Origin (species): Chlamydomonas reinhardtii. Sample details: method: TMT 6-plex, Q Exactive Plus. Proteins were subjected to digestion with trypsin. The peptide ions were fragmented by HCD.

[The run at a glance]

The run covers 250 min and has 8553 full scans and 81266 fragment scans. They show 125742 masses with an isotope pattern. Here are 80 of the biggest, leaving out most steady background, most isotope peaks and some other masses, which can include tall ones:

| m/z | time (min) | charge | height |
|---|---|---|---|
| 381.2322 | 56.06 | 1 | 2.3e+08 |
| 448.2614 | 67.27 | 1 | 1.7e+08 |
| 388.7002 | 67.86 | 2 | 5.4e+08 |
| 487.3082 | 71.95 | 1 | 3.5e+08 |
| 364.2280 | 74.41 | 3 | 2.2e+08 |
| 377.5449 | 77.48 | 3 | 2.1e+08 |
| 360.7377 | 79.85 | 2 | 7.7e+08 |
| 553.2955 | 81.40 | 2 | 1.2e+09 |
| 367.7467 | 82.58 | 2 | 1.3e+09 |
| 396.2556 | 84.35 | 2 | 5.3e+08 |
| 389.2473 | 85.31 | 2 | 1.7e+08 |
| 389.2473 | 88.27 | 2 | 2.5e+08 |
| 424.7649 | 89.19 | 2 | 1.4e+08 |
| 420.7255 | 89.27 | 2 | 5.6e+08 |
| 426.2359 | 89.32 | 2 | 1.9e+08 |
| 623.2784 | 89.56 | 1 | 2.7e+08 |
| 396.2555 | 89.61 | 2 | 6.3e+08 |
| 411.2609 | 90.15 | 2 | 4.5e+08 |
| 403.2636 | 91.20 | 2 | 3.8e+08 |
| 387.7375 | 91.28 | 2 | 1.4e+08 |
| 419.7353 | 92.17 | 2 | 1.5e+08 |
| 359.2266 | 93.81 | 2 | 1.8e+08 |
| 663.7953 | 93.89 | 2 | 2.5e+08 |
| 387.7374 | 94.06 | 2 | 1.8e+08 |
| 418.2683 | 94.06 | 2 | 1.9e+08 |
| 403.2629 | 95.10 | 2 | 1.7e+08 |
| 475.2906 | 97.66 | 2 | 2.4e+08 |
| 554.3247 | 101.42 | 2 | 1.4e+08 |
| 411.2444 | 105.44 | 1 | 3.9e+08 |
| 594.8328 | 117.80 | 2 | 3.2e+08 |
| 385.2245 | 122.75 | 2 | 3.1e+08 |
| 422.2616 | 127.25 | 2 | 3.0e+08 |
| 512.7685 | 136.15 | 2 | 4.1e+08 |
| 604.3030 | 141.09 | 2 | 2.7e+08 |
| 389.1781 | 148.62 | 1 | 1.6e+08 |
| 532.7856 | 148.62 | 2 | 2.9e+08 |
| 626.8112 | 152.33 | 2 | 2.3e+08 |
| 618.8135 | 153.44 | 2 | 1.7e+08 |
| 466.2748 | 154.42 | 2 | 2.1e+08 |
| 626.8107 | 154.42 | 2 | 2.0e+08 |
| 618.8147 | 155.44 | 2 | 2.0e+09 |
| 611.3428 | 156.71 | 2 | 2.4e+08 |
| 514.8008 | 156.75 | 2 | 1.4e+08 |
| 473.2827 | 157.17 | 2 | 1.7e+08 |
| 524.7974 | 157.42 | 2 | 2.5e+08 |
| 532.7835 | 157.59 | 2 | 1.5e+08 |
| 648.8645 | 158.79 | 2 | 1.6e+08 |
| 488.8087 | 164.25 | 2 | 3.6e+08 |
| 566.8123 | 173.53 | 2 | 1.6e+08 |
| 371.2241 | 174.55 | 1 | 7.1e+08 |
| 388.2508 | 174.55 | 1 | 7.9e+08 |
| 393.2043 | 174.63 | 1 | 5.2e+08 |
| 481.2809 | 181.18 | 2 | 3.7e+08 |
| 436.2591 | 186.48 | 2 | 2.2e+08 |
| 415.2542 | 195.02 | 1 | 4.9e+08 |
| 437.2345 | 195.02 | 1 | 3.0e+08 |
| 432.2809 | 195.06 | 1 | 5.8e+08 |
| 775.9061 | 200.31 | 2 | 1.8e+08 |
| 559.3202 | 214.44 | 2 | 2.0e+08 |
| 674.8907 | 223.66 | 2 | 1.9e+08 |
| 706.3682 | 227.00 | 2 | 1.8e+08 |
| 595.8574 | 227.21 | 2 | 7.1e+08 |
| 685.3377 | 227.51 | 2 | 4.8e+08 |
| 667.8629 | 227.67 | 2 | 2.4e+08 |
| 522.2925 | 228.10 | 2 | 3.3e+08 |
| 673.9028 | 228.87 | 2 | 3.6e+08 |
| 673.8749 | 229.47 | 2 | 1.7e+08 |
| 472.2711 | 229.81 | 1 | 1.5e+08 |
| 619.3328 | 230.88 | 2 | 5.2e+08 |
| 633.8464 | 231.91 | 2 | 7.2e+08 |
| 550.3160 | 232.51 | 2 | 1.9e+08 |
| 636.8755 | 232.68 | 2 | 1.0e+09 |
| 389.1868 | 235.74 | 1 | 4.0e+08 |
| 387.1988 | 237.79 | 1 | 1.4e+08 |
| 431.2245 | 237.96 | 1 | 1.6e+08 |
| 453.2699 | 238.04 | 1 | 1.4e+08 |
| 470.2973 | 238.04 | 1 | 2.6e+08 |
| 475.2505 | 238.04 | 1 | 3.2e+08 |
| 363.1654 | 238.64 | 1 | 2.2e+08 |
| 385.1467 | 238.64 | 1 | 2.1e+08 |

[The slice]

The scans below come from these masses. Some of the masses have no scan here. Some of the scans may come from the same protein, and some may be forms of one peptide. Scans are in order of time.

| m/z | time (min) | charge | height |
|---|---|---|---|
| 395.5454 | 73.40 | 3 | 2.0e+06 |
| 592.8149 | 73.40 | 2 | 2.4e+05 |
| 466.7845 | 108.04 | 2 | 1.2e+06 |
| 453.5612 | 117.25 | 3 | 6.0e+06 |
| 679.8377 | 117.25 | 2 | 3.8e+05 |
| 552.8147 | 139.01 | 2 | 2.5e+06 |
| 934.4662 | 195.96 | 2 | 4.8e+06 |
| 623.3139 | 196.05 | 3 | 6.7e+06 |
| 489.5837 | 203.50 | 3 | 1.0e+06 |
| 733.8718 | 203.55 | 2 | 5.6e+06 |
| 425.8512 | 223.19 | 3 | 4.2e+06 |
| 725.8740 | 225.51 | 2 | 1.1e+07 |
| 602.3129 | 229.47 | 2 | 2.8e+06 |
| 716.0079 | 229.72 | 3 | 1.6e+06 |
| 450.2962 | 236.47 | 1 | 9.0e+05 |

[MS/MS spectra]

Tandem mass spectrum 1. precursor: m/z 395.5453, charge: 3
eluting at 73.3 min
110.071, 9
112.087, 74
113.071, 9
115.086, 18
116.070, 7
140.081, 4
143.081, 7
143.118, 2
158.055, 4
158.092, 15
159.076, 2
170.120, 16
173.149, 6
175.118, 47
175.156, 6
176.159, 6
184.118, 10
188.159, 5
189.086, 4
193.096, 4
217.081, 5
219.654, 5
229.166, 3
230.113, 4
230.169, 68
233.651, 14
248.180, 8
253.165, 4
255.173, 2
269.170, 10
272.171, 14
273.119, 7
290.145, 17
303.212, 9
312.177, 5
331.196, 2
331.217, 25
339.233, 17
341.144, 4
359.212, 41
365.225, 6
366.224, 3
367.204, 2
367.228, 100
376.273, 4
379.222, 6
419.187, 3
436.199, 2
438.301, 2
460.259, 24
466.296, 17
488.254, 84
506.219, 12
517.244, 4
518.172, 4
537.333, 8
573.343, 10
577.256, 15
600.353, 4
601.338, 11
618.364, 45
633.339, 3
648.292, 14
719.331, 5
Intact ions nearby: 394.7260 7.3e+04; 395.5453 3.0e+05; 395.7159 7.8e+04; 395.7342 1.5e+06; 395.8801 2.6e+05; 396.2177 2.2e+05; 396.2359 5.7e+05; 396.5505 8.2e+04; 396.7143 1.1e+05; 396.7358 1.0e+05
Plausible peptides: {"(tmt)-HVAAASEDR": "99%"}
Source protein: Uncharacterized protein (CHLRE_17g728650v5, A0A2K3CQT7)
Matched peaks:
- b1, 367.228
- imm R-NH3, 112.087
- tag ion, 230.169
- y1, 175.118
- a1, 339.233
- b2, 466.296
- y2, 290.145
- y5, 577.256
- y1-NH3, 158.092
- y6, 648.292
- b2++, 233.651
- y4, 506.219
- b3++, 269.170
- b1++, 184.118
- imm H, 110.071
- b3, 537.333
- y2-NH3, 273.119
- y7, 719.331
- internal AAS, 230.113
- y3, 419.187
- a2, 438.301

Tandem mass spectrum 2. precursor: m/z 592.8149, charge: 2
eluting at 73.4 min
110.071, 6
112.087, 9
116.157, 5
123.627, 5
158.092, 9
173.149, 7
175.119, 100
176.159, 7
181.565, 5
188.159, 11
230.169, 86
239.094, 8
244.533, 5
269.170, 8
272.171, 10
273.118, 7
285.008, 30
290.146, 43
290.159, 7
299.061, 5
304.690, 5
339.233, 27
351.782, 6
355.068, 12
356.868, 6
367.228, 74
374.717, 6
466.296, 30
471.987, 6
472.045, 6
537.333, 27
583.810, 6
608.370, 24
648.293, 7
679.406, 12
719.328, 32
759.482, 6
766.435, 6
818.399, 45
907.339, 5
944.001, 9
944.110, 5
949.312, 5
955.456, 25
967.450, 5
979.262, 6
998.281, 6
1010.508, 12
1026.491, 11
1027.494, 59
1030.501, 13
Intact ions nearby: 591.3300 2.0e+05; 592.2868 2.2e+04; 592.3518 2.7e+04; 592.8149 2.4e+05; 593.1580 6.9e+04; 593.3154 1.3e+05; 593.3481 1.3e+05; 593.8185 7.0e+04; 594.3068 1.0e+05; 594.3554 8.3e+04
The same neutral mass as scan 1, at another charge and at about the same time. Shared peaks include scan 1's b1, b2, b3, y1, y2, y6 and y7.
Plausible peptides: {"(tmt)-HVAAASEDR": "99%"}
Source protein: Uncharacterized protein (CHLRE_17g728650v5, A0A2K3CQT7)
Matched peaks:
- y1, 175.119
- tag ion, 230.169
- b1, 367.228
- y8, 818.399
- y2, 290.146
- y7, 719.328
- b2, 466.296
- b3, 537.333
- a1, 339.233
- b4, 608.370
- b5, 679.406
- b8, 1010.508
- imm R-NH3, 112.087
- y1-NH3, 158.092
- y6, 648.293
- y2-NH3, 273.118
- imm H, 110.071
- b6, 766.435
- b6-H2O++, 374.717
- p-H2O++, 583.810
- b4++, 304.690

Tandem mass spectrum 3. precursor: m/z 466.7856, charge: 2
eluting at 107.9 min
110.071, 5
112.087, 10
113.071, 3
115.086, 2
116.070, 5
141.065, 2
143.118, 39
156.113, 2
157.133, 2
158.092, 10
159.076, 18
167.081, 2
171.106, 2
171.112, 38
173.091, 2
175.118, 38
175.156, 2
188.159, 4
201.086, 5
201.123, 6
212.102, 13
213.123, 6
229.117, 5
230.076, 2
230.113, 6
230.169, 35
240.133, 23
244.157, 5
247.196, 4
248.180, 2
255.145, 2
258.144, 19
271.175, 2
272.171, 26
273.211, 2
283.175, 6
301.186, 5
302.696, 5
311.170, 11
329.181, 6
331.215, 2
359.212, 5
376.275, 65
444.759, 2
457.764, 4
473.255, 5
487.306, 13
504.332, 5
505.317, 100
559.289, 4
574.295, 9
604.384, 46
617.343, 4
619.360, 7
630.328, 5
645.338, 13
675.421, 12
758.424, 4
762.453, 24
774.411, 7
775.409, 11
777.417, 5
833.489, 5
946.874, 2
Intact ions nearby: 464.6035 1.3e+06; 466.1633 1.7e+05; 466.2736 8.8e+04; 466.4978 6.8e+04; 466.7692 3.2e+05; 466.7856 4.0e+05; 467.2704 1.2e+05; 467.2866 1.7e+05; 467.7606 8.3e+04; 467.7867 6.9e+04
Plausible peptides: {"VASAVEK(tmt)": "99%"}
Source protein: Central apparatus associated protein C1a-34 (CHLRE_06g256450v5, Q45QX4)
Matched peaks:
- y2, 505.317
- y1, 376.275
- y3, 604.384
- a2, 143.118
- b2, 171.112
- tag ion, 230.169
- y5, 762.453
- b3-H2O, 240.133
- b3, 258.144
- internal AS, 159.076
- y2-H2O, 487.306
- internal ASA-H2O, 212.102
- y4, 675.421
- b4-H2O, 311.170
- internal ASA, 230.113
- internal VE-CO, 201.123
- b4, 329.181
- a4, 301.186
- y6, 833.489
- internal VE, 229.117
- internal AS-H2O, 141.065

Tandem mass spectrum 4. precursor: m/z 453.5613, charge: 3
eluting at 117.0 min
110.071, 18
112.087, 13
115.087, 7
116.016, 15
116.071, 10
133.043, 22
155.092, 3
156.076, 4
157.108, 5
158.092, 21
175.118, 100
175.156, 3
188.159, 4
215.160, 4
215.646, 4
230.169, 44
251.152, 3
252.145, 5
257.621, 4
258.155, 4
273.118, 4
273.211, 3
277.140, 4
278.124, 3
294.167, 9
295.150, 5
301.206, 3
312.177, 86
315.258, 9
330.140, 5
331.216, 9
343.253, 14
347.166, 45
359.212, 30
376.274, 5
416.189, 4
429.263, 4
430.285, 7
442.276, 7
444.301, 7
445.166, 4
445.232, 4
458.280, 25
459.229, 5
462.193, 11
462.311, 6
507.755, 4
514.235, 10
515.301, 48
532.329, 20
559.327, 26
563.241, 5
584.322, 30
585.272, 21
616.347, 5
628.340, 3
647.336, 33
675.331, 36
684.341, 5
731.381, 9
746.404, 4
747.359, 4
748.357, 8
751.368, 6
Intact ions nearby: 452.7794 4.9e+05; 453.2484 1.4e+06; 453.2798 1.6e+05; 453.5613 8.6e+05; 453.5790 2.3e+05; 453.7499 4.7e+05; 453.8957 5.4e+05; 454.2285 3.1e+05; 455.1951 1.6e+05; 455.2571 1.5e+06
Plausible peptides: {"(tmt)-EVGC(cam)VASDHR": "99%"}
Source protein: Uncharacterized protein (CHLRE_17g728650v5, A0A2K3CQT7)
Matched peaks:
- y1, 175.118
- y2, 312.177
- b3, 515.301
- tag ion, 230.169
- b4, 675.331
- a4, 647.336
- b1, 359.212
- b2, 458.280
- imm C(cam), 133.043
- y5, 585.272
- y1-NH3, 158.092
- imm H, 110.071
- imm R-NH3, 112.087
- y4, 514.235
- a1, 331.216
- y2-H2O, 294.167
- a2, 430.285
- y6, 684.341
- y2-NH3, 295.150
- y1-H2O, 157.108
- y4++, 257.621

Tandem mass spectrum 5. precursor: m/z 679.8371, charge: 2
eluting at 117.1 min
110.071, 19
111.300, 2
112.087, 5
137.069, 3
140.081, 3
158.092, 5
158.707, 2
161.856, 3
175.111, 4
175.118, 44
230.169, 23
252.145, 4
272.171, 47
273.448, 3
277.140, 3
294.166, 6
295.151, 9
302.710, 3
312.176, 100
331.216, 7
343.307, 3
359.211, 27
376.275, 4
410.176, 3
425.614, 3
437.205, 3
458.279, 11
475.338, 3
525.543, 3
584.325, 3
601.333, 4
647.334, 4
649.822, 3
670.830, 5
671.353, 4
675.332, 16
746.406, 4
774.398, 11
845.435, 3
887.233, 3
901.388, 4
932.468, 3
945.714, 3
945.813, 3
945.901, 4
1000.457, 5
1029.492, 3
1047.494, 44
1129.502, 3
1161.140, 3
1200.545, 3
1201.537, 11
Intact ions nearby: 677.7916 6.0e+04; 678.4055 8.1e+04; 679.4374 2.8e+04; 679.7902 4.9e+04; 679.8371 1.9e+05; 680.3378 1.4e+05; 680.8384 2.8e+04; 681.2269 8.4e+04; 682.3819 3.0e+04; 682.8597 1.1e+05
The same neutral mass as scan 4, at another charge and at about the same time. Recurring here: scan 4's b1, b2, b4, y1 and y2.
Plausible peptides: {"(tmt)-EVGC(cam)VASDHR": "99%"}
Source protein: Uncharacterized protein (CHLRE_17g728650v5, A0A2K3CQT7)
Matched peaks:
- y2, 312.176
- b8, 1047.494
- y1, 175.118
- b1, 359.211
- tag ion, 230.169
- imm H, 110.071
- b4, 675.332
- b2, 458.279
- b5, 774.398
- y2-NH3, 295.151
- a1, 331.216
- y2-H2O, 294.166
- y1-NH3, 158.092
- p-H2O++, 670.830
- y9, 1000.457
- imm R-NH3, 112.087
- y8, 901.388
- a5, 746.406
- a4, 647.334
- b6, 845.435
- b7, 932.468
- y3-NH3, 410.176
- b8-H2O, 1029.492

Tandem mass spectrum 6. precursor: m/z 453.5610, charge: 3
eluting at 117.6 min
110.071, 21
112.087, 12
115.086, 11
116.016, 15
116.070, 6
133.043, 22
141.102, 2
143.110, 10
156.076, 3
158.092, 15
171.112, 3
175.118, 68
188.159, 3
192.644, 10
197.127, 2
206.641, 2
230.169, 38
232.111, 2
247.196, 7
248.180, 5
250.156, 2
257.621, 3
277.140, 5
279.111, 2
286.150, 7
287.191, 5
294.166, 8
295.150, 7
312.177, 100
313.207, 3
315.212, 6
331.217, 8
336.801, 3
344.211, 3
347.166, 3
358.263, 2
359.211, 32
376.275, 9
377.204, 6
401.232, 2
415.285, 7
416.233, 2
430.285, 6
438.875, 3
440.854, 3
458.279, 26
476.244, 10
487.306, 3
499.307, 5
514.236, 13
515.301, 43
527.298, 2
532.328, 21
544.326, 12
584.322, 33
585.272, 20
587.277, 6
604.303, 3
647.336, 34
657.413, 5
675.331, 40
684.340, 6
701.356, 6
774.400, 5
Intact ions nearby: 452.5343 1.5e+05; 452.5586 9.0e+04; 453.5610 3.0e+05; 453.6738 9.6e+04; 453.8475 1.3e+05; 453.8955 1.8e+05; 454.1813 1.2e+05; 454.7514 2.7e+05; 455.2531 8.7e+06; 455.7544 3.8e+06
Same precursor as scan 4. Shared peaks include that scan's b3, b4, y1, y2, y4, y4++, y5 and y6.
Plausible peptides: {"(tmt)-EVGC(cam)VASDHR": "99%"}
Source protein: Uncharacterized protein (CHLRE_17g728650v5, A0A2K3CQT7)
Matched peaks:
- y2, 312.177
- y1, 175.118
- b3, 515.301
- b4, 675.331
- tag ion, 230.169
- a4, 647.336
- b1, 359.211
- b2, 458.279
- imm C(cam), 133.043
- imm H, 110.071
- y5, 585.272
- y1-NH3, 158.092
- y4, 514.236
- imm R-NH3, 112.087
- y2-H2O, 294.166
- a1, 331.217
- y2-NH3, 295.150
- y6, 684.340
- a2, 430.285
- b5, 774.400
- y4++, 257.621
- internal VA, 171.112
- a3, 487.306

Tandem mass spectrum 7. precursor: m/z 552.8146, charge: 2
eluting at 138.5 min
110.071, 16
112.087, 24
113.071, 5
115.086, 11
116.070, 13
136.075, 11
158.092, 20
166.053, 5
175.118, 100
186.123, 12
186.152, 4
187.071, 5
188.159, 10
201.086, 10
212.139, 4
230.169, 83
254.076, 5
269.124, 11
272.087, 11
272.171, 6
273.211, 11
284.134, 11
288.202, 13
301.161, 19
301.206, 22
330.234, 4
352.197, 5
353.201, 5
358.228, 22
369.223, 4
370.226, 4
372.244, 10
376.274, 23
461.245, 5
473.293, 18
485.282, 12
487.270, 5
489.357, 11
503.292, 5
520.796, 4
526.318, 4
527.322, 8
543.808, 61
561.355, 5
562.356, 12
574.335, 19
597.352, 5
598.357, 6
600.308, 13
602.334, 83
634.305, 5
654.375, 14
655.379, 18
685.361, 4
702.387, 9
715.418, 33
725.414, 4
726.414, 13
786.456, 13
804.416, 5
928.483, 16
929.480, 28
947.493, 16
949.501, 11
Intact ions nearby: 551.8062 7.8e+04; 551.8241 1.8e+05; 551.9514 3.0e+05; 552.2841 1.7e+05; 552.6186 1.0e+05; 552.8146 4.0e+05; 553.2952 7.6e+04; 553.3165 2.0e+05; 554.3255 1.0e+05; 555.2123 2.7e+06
Plausible peptides: no confident match
A peptide near this m/z would explain some peaks: (tmt)-QPAAGAEEAGSSPPR, charge 3, m/z 551.95; its peaks: y1 175.118, y2 272.171, y3 369.223, b3 526.318, b4 597.352, y6 600.308, b5 654.375, b6 725.414

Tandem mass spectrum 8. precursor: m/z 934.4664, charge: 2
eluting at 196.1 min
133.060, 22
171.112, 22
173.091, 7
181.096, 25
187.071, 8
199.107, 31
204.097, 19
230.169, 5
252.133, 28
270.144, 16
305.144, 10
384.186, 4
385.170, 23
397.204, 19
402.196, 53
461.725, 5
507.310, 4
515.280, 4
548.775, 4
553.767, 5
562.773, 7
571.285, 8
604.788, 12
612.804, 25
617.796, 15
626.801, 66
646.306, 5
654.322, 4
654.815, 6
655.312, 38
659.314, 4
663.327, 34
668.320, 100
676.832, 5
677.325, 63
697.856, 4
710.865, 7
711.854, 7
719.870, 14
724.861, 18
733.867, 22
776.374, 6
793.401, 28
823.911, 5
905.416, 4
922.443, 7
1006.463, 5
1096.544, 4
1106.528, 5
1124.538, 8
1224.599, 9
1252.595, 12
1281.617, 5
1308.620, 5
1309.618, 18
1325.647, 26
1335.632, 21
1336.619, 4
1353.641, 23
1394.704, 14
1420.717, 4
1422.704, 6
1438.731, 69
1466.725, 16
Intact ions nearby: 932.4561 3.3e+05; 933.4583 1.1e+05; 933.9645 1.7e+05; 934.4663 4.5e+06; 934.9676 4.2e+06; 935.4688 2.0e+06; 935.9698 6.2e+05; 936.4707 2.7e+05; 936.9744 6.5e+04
Plausible peptides: {"(tmt)-YREDETTQTLPTAN": "99%"}
Source protein: Flagellar radial spoke protein 3 (RSP3, P12759)
Matched peaks:
- b9-H2O++, 668.320
- a10, 1438.731
- b8++, 626.801
- b9++, 677.325
- y4, 402.196
- internal PT, 199.107
- internal PTA-H2O, 252.133
- b4, 793.401
- a9, 1325.647
- internal PT-H2O, 181.096
- y4-NH3, 385.170
- b9, 1353.641
- y1, 133.060
- b10++, 733.867
- internal PT-CO, 171.112
- b9-H2O, 1335.632
- y2, 204.097
- b10-H2O++, 724.861
- b10, 1466.725
- internal PTA, 270.144
- b8-H2O++, 617.796
- b8, 1252.595
- y3, 305.144
- a8, 1224.599
- y2-NH3, 187.071
- b7, 1124.538
- internal TA, 173.091
- b7++, 562.773
- b5, 922.443
- b4-NH3, 776.374
- tag ion, 230.169
- b7-H2O++, 553.767
- b12-H2O++, 823.911
- b7-H2O, 1106.528
- b6-NH3, 1006.463
- y4-H2O, 384.186
- b5-NH3, 905.416
- a7, 1096.544
- y5, 515.280
- b9-NH3, 1336.619

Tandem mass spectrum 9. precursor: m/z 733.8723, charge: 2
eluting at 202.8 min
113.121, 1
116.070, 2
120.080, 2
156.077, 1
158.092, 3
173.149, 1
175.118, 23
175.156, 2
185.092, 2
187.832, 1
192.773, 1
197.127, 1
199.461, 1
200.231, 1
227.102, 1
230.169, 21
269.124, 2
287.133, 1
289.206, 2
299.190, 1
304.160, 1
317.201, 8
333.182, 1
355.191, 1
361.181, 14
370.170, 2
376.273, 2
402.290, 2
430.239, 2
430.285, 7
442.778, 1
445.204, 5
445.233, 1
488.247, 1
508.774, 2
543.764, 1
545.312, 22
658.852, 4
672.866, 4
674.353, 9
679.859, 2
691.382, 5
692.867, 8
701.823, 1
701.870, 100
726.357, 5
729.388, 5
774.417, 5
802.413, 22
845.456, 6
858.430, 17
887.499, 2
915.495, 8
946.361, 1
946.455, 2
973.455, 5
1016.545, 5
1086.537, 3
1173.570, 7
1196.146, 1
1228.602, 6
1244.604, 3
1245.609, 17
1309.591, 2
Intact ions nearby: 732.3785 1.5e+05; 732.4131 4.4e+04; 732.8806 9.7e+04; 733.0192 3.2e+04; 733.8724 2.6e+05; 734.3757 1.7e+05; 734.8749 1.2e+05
Plausible peptides: {"(tmt)-SIDEQLTM(ox)ER": "99%"}
Source protein: Central apparatus associated protein C1a-34 (CHLRE_06g256450v5, Q45QX4)
Matched peaks:
- p-CH4SO++, 701.870
- y1, 175.118
- b3, 545.312
- b5, 802.413
- tag ion, 230.169
- y7-CH4SO, 858.430
- b4, 674.353
- b6, 915.495
- b1, 317.201
- b2, 430.285
- y8-CH4SO, 973.455
- a5, 774.417
- b7, 1016.545
- y6-CH4SO, 729.388
- y9-CH4SO, 1086.537
- y1-NH3, 158.092
- a1, 289.206
- a2, 402.290
- a6, 887.499
- y2, 304.160
- y2-NH3, 287.133
- y4-CH4SO, 488.247

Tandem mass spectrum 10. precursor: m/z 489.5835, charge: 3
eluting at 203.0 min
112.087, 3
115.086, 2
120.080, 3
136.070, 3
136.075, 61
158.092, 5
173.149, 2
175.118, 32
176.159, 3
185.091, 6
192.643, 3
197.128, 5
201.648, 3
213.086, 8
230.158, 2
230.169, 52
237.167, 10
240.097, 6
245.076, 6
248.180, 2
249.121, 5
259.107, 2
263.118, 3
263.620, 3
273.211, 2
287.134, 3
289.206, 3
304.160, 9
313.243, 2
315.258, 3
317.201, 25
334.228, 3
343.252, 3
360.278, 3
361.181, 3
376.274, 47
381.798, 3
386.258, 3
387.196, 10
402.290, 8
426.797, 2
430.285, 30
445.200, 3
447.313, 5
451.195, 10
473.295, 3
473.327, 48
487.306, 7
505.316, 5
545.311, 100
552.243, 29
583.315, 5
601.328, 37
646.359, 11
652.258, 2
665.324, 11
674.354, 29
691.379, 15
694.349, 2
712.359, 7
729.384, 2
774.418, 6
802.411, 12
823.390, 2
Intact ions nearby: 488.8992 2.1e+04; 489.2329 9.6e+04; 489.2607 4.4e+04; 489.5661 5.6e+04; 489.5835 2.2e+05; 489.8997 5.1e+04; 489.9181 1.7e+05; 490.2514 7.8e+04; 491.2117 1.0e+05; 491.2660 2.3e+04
Same neutral mass as scan 9, in a different charge state and at about the same time. The peaks in common include that scan's b1, b2, b3, b4, b5, y1 and y2.
Plausible peptides: {"(tmt)-SIDEQLTM(ox)ER": "99%"}
Source protein: Central apparatus associated protein C1a-34 (CHLRE_06g256450v5, Q45QX4)
Matched peaks:
- b3, 545.311
- tag ion, 230.169
- y5-CH4SO, 601.328
- y1, 175.118
- b2, 430.285
- b4, 674.354
- y4, 552.243
- b1, 317.201
- b5, 802.411
- y5, 665.324
- a4, 646.359
- y3, 451.195
- y3-CH4SO, 387.196
- y2, 304.160
- a2, 402.290
- a5, 774.418
- internal DE, 245.076
- y1-NH3, 158.092
- a1, 289.206
- y2-NH3, 287.134
- imm R-NH3, 112.087
- y6-CH4SO, 729.384

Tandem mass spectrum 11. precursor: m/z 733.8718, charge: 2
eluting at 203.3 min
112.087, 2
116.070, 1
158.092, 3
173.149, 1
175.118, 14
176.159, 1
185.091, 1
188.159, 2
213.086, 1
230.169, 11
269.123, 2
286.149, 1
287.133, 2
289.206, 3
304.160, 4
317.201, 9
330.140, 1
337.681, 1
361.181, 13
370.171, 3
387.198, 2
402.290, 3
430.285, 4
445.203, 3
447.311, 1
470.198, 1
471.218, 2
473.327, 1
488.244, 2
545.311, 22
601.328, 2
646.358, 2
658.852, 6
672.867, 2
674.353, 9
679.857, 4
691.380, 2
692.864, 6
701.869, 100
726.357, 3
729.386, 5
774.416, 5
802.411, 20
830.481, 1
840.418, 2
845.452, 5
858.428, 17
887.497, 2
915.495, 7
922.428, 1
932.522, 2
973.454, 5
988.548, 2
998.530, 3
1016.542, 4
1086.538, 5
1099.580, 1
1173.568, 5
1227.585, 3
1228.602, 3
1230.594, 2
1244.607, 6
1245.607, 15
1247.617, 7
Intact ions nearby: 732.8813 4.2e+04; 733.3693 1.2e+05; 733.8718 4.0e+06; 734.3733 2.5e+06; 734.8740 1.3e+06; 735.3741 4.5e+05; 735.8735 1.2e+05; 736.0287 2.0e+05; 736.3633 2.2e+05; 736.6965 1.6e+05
The same neutral mass as scan 10, at another charge and at about the same time. The peaks in common include scan 10's b1, b2, b3, b4, b5, y1 and y2.
Plausible peptides: {"(tmt)-SIDEQLTM(ox)ER": "99%"}
Source protein: Central apparatus associated protein C1a-34 (CHLRE_06g256450v5, Q45QX4)
Matched peaks:
- p-CH4SO++, 701.869
- b3, 545.311
- b5, 802.411
- y7-CH4SO, 858.428
- y1, 175.118
- tag ion, 230.169
- b1, 317.201
- b4, 674.353
- b6, 915.495
- y6-CH4SO, 729.386
- y8-CH4SO, 973.454
- a5, 774.416
- y9-CH4SO, 1086.538
- b2, 430.285
- b7, 1016.542
- y2, 304.160
- a1, 289.206
- a2, 402.290
- y1-NH3, 158.092
- b7-H2O, 998.530
- a4, 646.358
- a6, 887.497
- y2-NH3, 287.133
- y4-CH4SO, 488.244
- y5-CH4SO, 601.328
- a7, 988.548
- imm R-NH3, 112.087
- y3-CH4SO, 387.198
- b8-CH4SO, 1099.580
- y2-H2O, 286.149
- y7, 922.428

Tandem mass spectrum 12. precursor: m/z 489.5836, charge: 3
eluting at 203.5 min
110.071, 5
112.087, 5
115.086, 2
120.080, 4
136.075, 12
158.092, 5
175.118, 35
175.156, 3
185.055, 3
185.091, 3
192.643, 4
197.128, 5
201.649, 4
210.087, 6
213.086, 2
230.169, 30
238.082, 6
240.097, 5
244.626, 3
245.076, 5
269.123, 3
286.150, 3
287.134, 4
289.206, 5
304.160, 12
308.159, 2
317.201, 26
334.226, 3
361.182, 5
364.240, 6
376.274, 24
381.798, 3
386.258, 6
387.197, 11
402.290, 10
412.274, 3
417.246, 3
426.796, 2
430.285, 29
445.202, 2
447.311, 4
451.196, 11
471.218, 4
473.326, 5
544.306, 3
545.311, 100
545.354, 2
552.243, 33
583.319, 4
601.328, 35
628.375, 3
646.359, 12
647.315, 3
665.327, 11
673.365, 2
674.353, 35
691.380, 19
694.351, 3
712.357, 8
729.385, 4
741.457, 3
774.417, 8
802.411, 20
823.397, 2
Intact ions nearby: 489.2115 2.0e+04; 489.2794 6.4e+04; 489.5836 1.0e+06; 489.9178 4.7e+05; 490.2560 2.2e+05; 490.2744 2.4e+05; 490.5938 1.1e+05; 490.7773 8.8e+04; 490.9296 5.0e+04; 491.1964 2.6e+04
Same neutral mass as scan 11, in a different charge state and at about the same time. Recurring here: that scan's b1, b2, b3, b4, b5, y1 and y2.
Plausible peptides: {"(tmt)-SIDEQLTM(ox)ER": "99%"}
Source protein: Central apparatus associated protein C1a-34 (CHLRE_06g256450v5, Q45QX4)
Matched peaks:
- b3, 545.311
- y1, 175.118
- b4, 674.353
- y5-CH4SO, 601.328
- y4, 552.243
- tag ion, 230.169
- b2, 430.285
- b1, 317.201
- b5, 802.411
- a4, 646.359
- y2, 304.160
- y3-CH4SO, 387.197
- y3, 451.196
- y5, 665.327
- a2, 402.290
- a5, 774.417
- y1-NH3, 158.092
- a1, 289.206
- internal DE, 245.076
- imm R-NH3, 112.087
- y2-NH3, 287.134
- y6-CH4SO, 729.385
- y2-H2O, 286.150
- b2-H2O, 412.274
- y5-H2O, 647.315

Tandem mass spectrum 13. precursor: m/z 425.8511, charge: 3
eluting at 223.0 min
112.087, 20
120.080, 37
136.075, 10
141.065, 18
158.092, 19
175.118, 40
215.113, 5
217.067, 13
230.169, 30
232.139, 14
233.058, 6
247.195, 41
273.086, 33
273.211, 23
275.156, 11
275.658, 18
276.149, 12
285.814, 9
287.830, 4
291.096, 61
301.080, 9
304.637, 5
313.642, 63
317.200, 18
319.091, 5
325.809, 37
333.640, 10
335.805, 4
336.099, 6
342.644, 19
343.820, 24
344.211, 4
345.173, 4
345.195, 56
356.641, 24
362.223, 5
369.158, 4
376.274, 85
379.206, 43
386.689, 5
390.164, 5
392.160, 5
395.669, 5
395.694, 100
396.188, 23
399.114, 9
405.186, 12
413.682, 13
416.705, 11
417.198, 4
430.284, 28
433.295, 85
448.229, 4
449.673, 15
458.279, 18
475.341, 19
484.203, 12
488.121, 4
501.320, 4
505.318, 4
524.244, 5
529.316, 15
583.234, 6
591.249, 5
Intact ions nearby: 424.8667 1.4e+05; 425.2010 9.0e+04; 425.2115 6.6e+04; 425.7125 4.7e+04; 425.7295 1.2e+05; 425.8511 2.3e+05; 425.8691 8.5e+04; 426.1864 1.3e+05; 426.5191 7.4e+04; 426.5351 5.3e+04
Plausible peptides: no peptide assigned

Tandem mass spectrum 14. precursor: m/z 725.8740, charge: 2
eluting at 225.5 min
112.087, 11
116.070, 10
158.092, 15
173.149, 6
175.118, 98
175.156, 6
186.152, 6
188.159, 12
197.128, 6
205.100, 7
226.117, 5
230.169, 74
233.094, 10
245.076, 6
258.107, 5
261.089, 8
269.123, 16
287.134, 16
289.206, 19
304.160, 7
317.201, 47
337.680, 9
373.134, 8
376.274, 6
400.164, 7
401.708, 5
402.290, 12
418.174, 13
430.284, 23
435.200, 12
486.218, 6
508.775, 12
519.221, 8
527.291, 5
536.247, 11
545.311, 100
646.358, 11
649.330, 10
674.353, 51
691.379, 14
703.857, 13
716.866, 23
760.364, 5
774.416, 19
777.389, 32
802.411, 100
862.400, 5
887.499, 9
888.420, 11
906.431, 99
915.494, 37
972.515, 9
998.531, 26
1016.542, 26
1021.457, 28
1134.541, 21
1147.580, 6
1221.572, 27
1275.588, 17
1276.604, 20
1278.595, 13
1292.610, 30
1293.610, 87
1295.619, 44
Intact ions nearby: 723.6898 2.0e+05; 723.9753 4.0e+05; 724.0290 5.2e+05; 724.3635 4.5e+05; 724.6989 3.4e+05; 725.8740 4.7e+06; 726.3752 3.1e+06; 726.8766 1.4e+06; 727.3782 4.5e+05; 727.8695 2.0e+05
Relative to scan 10, this peptide measures about 16.00 Da lighter. Shared peaks include that scan's b1, b2, b3, b4, b5, y1 and y2. Shifted by that mass: that scan's y3 to 435.200, y4 to 536.247, y5 to 649.330.
Plausible peptides: {"(tmt)-SIDEQLTMER": "99%"}
Source protein: Central apparatus associated protein C1a-34 (CHLRE_06g256450v5, Q45QX4)
Matched peaks:
- b3, 545.311
- b5, 802.411
- y7, 906.431
- y1, 175.118
- tag ion, 230.169
- b4, 674.353
- b1, 317.201
- b6, 915.494
- y6, 777.389
- y8, 1021.457
- b7, 1016.542
- b7-H2O, 998.531
- b2, 430.284
- p-H2O++, 716.866
- y9, 1134.541
- a1, 289.206
- a5, 774.416
- y2-NH3, 287.134
- y1-NH3, 158.092
- y3-NH3, 418.174
- a2, 402.290
- y3, 435.200
- y7-H2O, 888.420
- y4, 536.247
- a4, 646.358
- imm R-NH3, 112.087
- y5, 649.330
- internal TM, 233.094
- a6, 887.499
- y4-NH3, 519.221
- internal DEQ, 373.134
- internal ME, 261.089
- y2, 304.160
- internal TM-CO, 205.100
- b8, 1147.580
- internal DE, 245.076
- internal IDEQ, 486.218
- y6-NH3, 760.364
- internal EQ, 258.107

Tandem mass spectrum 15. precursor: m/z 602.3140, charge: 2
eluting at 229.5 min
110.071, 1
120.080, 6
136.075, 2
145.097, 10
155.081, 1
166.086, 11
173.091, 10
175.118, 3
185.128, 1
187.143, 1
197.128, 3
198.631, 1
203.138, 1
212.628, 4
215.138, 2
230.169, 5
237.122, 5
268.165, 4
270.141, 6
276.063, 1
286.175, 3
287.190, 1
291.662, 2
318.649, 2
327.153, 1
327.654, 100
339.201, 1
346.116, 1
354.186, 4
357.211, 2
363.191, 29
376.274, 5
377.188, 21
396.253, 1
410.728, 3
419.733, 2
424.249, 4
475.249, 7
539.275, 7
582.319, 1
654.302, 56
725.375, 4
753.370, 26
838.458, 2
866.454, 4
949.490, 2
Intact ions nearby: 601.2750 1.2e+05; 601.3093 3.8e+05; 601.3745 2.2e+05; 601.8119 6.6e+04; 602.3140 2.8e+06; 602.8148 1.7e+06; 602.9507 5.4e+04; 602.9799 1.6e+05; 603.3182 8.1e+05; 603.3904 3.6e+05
Plausible peptides: {"(tmt)-GHDDVITAF": "99%"}
Source protein: Uncharacterized protein (CHLRE_17g728650v5, A0A2K3CQT7)
Matched peaks:
- b4++, 327.654
- b4, 654.302
- b5, 753.370
- b5++, 377.188
- y1, 166.086
- internal TA-CO, 145.097
- internal TA, 173.091
- b3, 539.275
- b7-H2O++, 475.249
- imm F, 120.080
- y2, 237.122
- tag ion, 230.169
- b2, 424.249
- internal ITA-H2O, 268.165
- a5, 725.375
- b6, 866.454
- internal IT-H2O, 197.128
- internal ITA, 286.175
- internal IT, 215.138
- a6, 838.458
- b4-H2O++, 318.649
- b7-H2O, 949.490
- internal IT-CO, 187.143
- b1, 287.190
- a2, 396.253
- internal TA-H2O, 155.081
- imm H, 110.071

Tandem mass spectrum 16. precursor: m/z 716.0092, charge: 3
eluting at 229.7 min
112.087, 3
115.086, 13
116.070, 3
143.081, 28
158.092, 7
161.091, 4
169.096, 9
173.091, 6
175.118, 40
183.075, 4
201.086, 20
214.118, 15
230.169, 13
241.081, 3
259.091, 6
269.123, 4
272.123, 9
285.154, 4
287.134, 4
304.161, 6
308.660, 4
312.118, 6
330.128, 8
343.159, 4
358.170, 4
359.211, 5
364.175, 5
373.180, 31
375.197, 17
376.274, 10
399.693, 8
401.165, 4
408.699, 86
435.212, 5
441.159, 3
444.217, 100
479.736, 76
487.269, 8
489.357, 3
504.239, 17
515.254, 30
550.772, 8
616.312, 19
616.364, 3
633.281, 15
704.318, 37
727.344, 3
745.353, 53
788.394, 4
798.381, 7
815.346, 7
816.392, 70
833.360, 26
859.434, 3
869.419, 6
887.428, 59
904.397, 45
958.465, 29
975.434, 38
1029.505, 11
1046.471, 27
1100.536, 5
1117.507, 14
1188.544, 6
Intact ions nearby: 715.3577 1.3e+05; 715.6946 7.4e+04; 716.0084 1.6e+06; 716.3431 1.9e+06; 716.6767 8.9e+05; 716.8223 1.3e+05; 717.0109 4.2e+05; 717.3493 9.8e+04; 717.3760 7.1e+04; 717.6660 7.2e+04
Plausible peptides: {"(tmt)-EQEEAAAAAAAAEAEEAER": "99%"}
Source protein: Central apparatus associated protein C1a-34 (CHLRE_06g256450v5, Q45QX4)
Matched peaks:
- b5, 816.392
- b6, 887.428
- b4, 745.353
- y8, 904.397
- y1, 175.118
- y9, 975.434
- y6, 704.318
- b7, 958.465
- internal AA, 143.081
- y10, 1046.471
- y7, 833.360
- internal EA, 201.086
- b3, 616.312
- y4, 504.239
- y3, 375.197
- internal AAA, 214.118
- y5, 633.281
- y11, 1117.507
- tag ion, 230.169
- internal AA-CO, 115.086
- b8, 1029.505
- internal EAA, 272.123
- internal EEA, 330.128
- b2, 487.269
- b5-H2O, 798.381
- y1-NH3, 158.092
- y7-H2O, 815.346
- y12, 1188.544
- y2, 304.161
- b6-H2O, 869.419
- internal EEA-H2O, 312.118
- internal EA-CO, 173.091
- internal EE, 259.091
- b1, 359.211
- b9, 1100.536
- internal EAAA, 343.159
- a5, 788.394
- y3-NH3, 358.170
- y2-NH3, 287.134
- internal AAAA, 285.154
- internal EA-H2O, 183.075
- internal EEAA, 401.165
- a6, 859.434
- internal EE-H2O, 241.081
- imm R-NH3, 112.087
- b4-H2O, 727.344

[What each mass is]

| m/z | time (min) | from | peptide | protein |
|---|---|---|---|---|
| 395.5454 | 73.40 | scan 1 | (tmt)-HVAAASEDR | Uncharacterized protein (A0A2K3CQT7) |
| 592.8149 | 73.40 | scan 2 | (tmt)-HVAAASEDR | Uncharacterized protein (A0A2K3CQT7) |
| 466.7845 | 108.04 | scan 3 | VASAVEK(tmt) | Central apparatus associated protein C1a-34 (Q45QX4) |
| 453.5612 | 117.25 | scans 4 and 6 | (tmt)-EVGC(cam)VASDHR | Uncharacterized protein (A0A2K3CQT7) |
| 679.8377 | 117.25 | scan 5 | (tmt)-EVGC(cam)VASDHR | Uncharacterized protein (A0A2K3CQT7) |
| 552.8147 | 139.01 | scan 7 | unlabelled | - |
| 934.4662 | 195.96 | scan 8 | (tmt)-YREDETTQTLPTAN | RSP3 |
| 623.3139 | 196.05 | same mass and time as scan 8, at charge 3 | (tmt)-YREDETTQTLPTAN | RSP3 |
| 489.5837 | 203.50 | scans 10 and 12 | (tmt)-SIDEQLTM(ox)ER | Central apparatus associated protein C1a-34 (Q45QX4) |
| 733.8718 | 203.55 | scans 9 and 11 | (tmt)-SIDEQLTM(ox)ER | Central apparatus associated protein C1a-34 (Q45QX4) |
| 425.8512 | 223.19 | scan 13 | unlabelled | - |
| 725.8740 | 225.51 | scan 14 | (tmt)-SIDEQLTMER | Central apparatus associated protein C1a-34 (Q45QX4) |
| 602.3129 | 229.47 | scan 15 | (tmt)-GHDDVITAF | Uncharacterized protein (A0A2K3CQT7) |
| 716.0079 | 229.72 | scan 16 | (tmt)-EQEEAAAAAAAAEAEEAER | Central apparatus associated protein C1a-34 (Q45QX4) |
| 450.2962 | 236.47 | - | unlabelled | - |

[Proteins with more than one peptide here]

- Scans 1, 2, 4, 5, 6 and 15: 3 peptides of Uncharacterized protein (CHLRE_17g728650v5, A0A2K3CQT7). These scans cover residues 55-63, 476-484 and 548-557 of its 618 residues.
- Scans 3, 9, 10, 11, 12, 14 and 16: 3 peptides of Central apparatus associated protein C1a-34 (CHLRE_06g256450v5, Q45QX4). These scans cover residues 86-95, 193-211 and 231-237 of its 306 residues.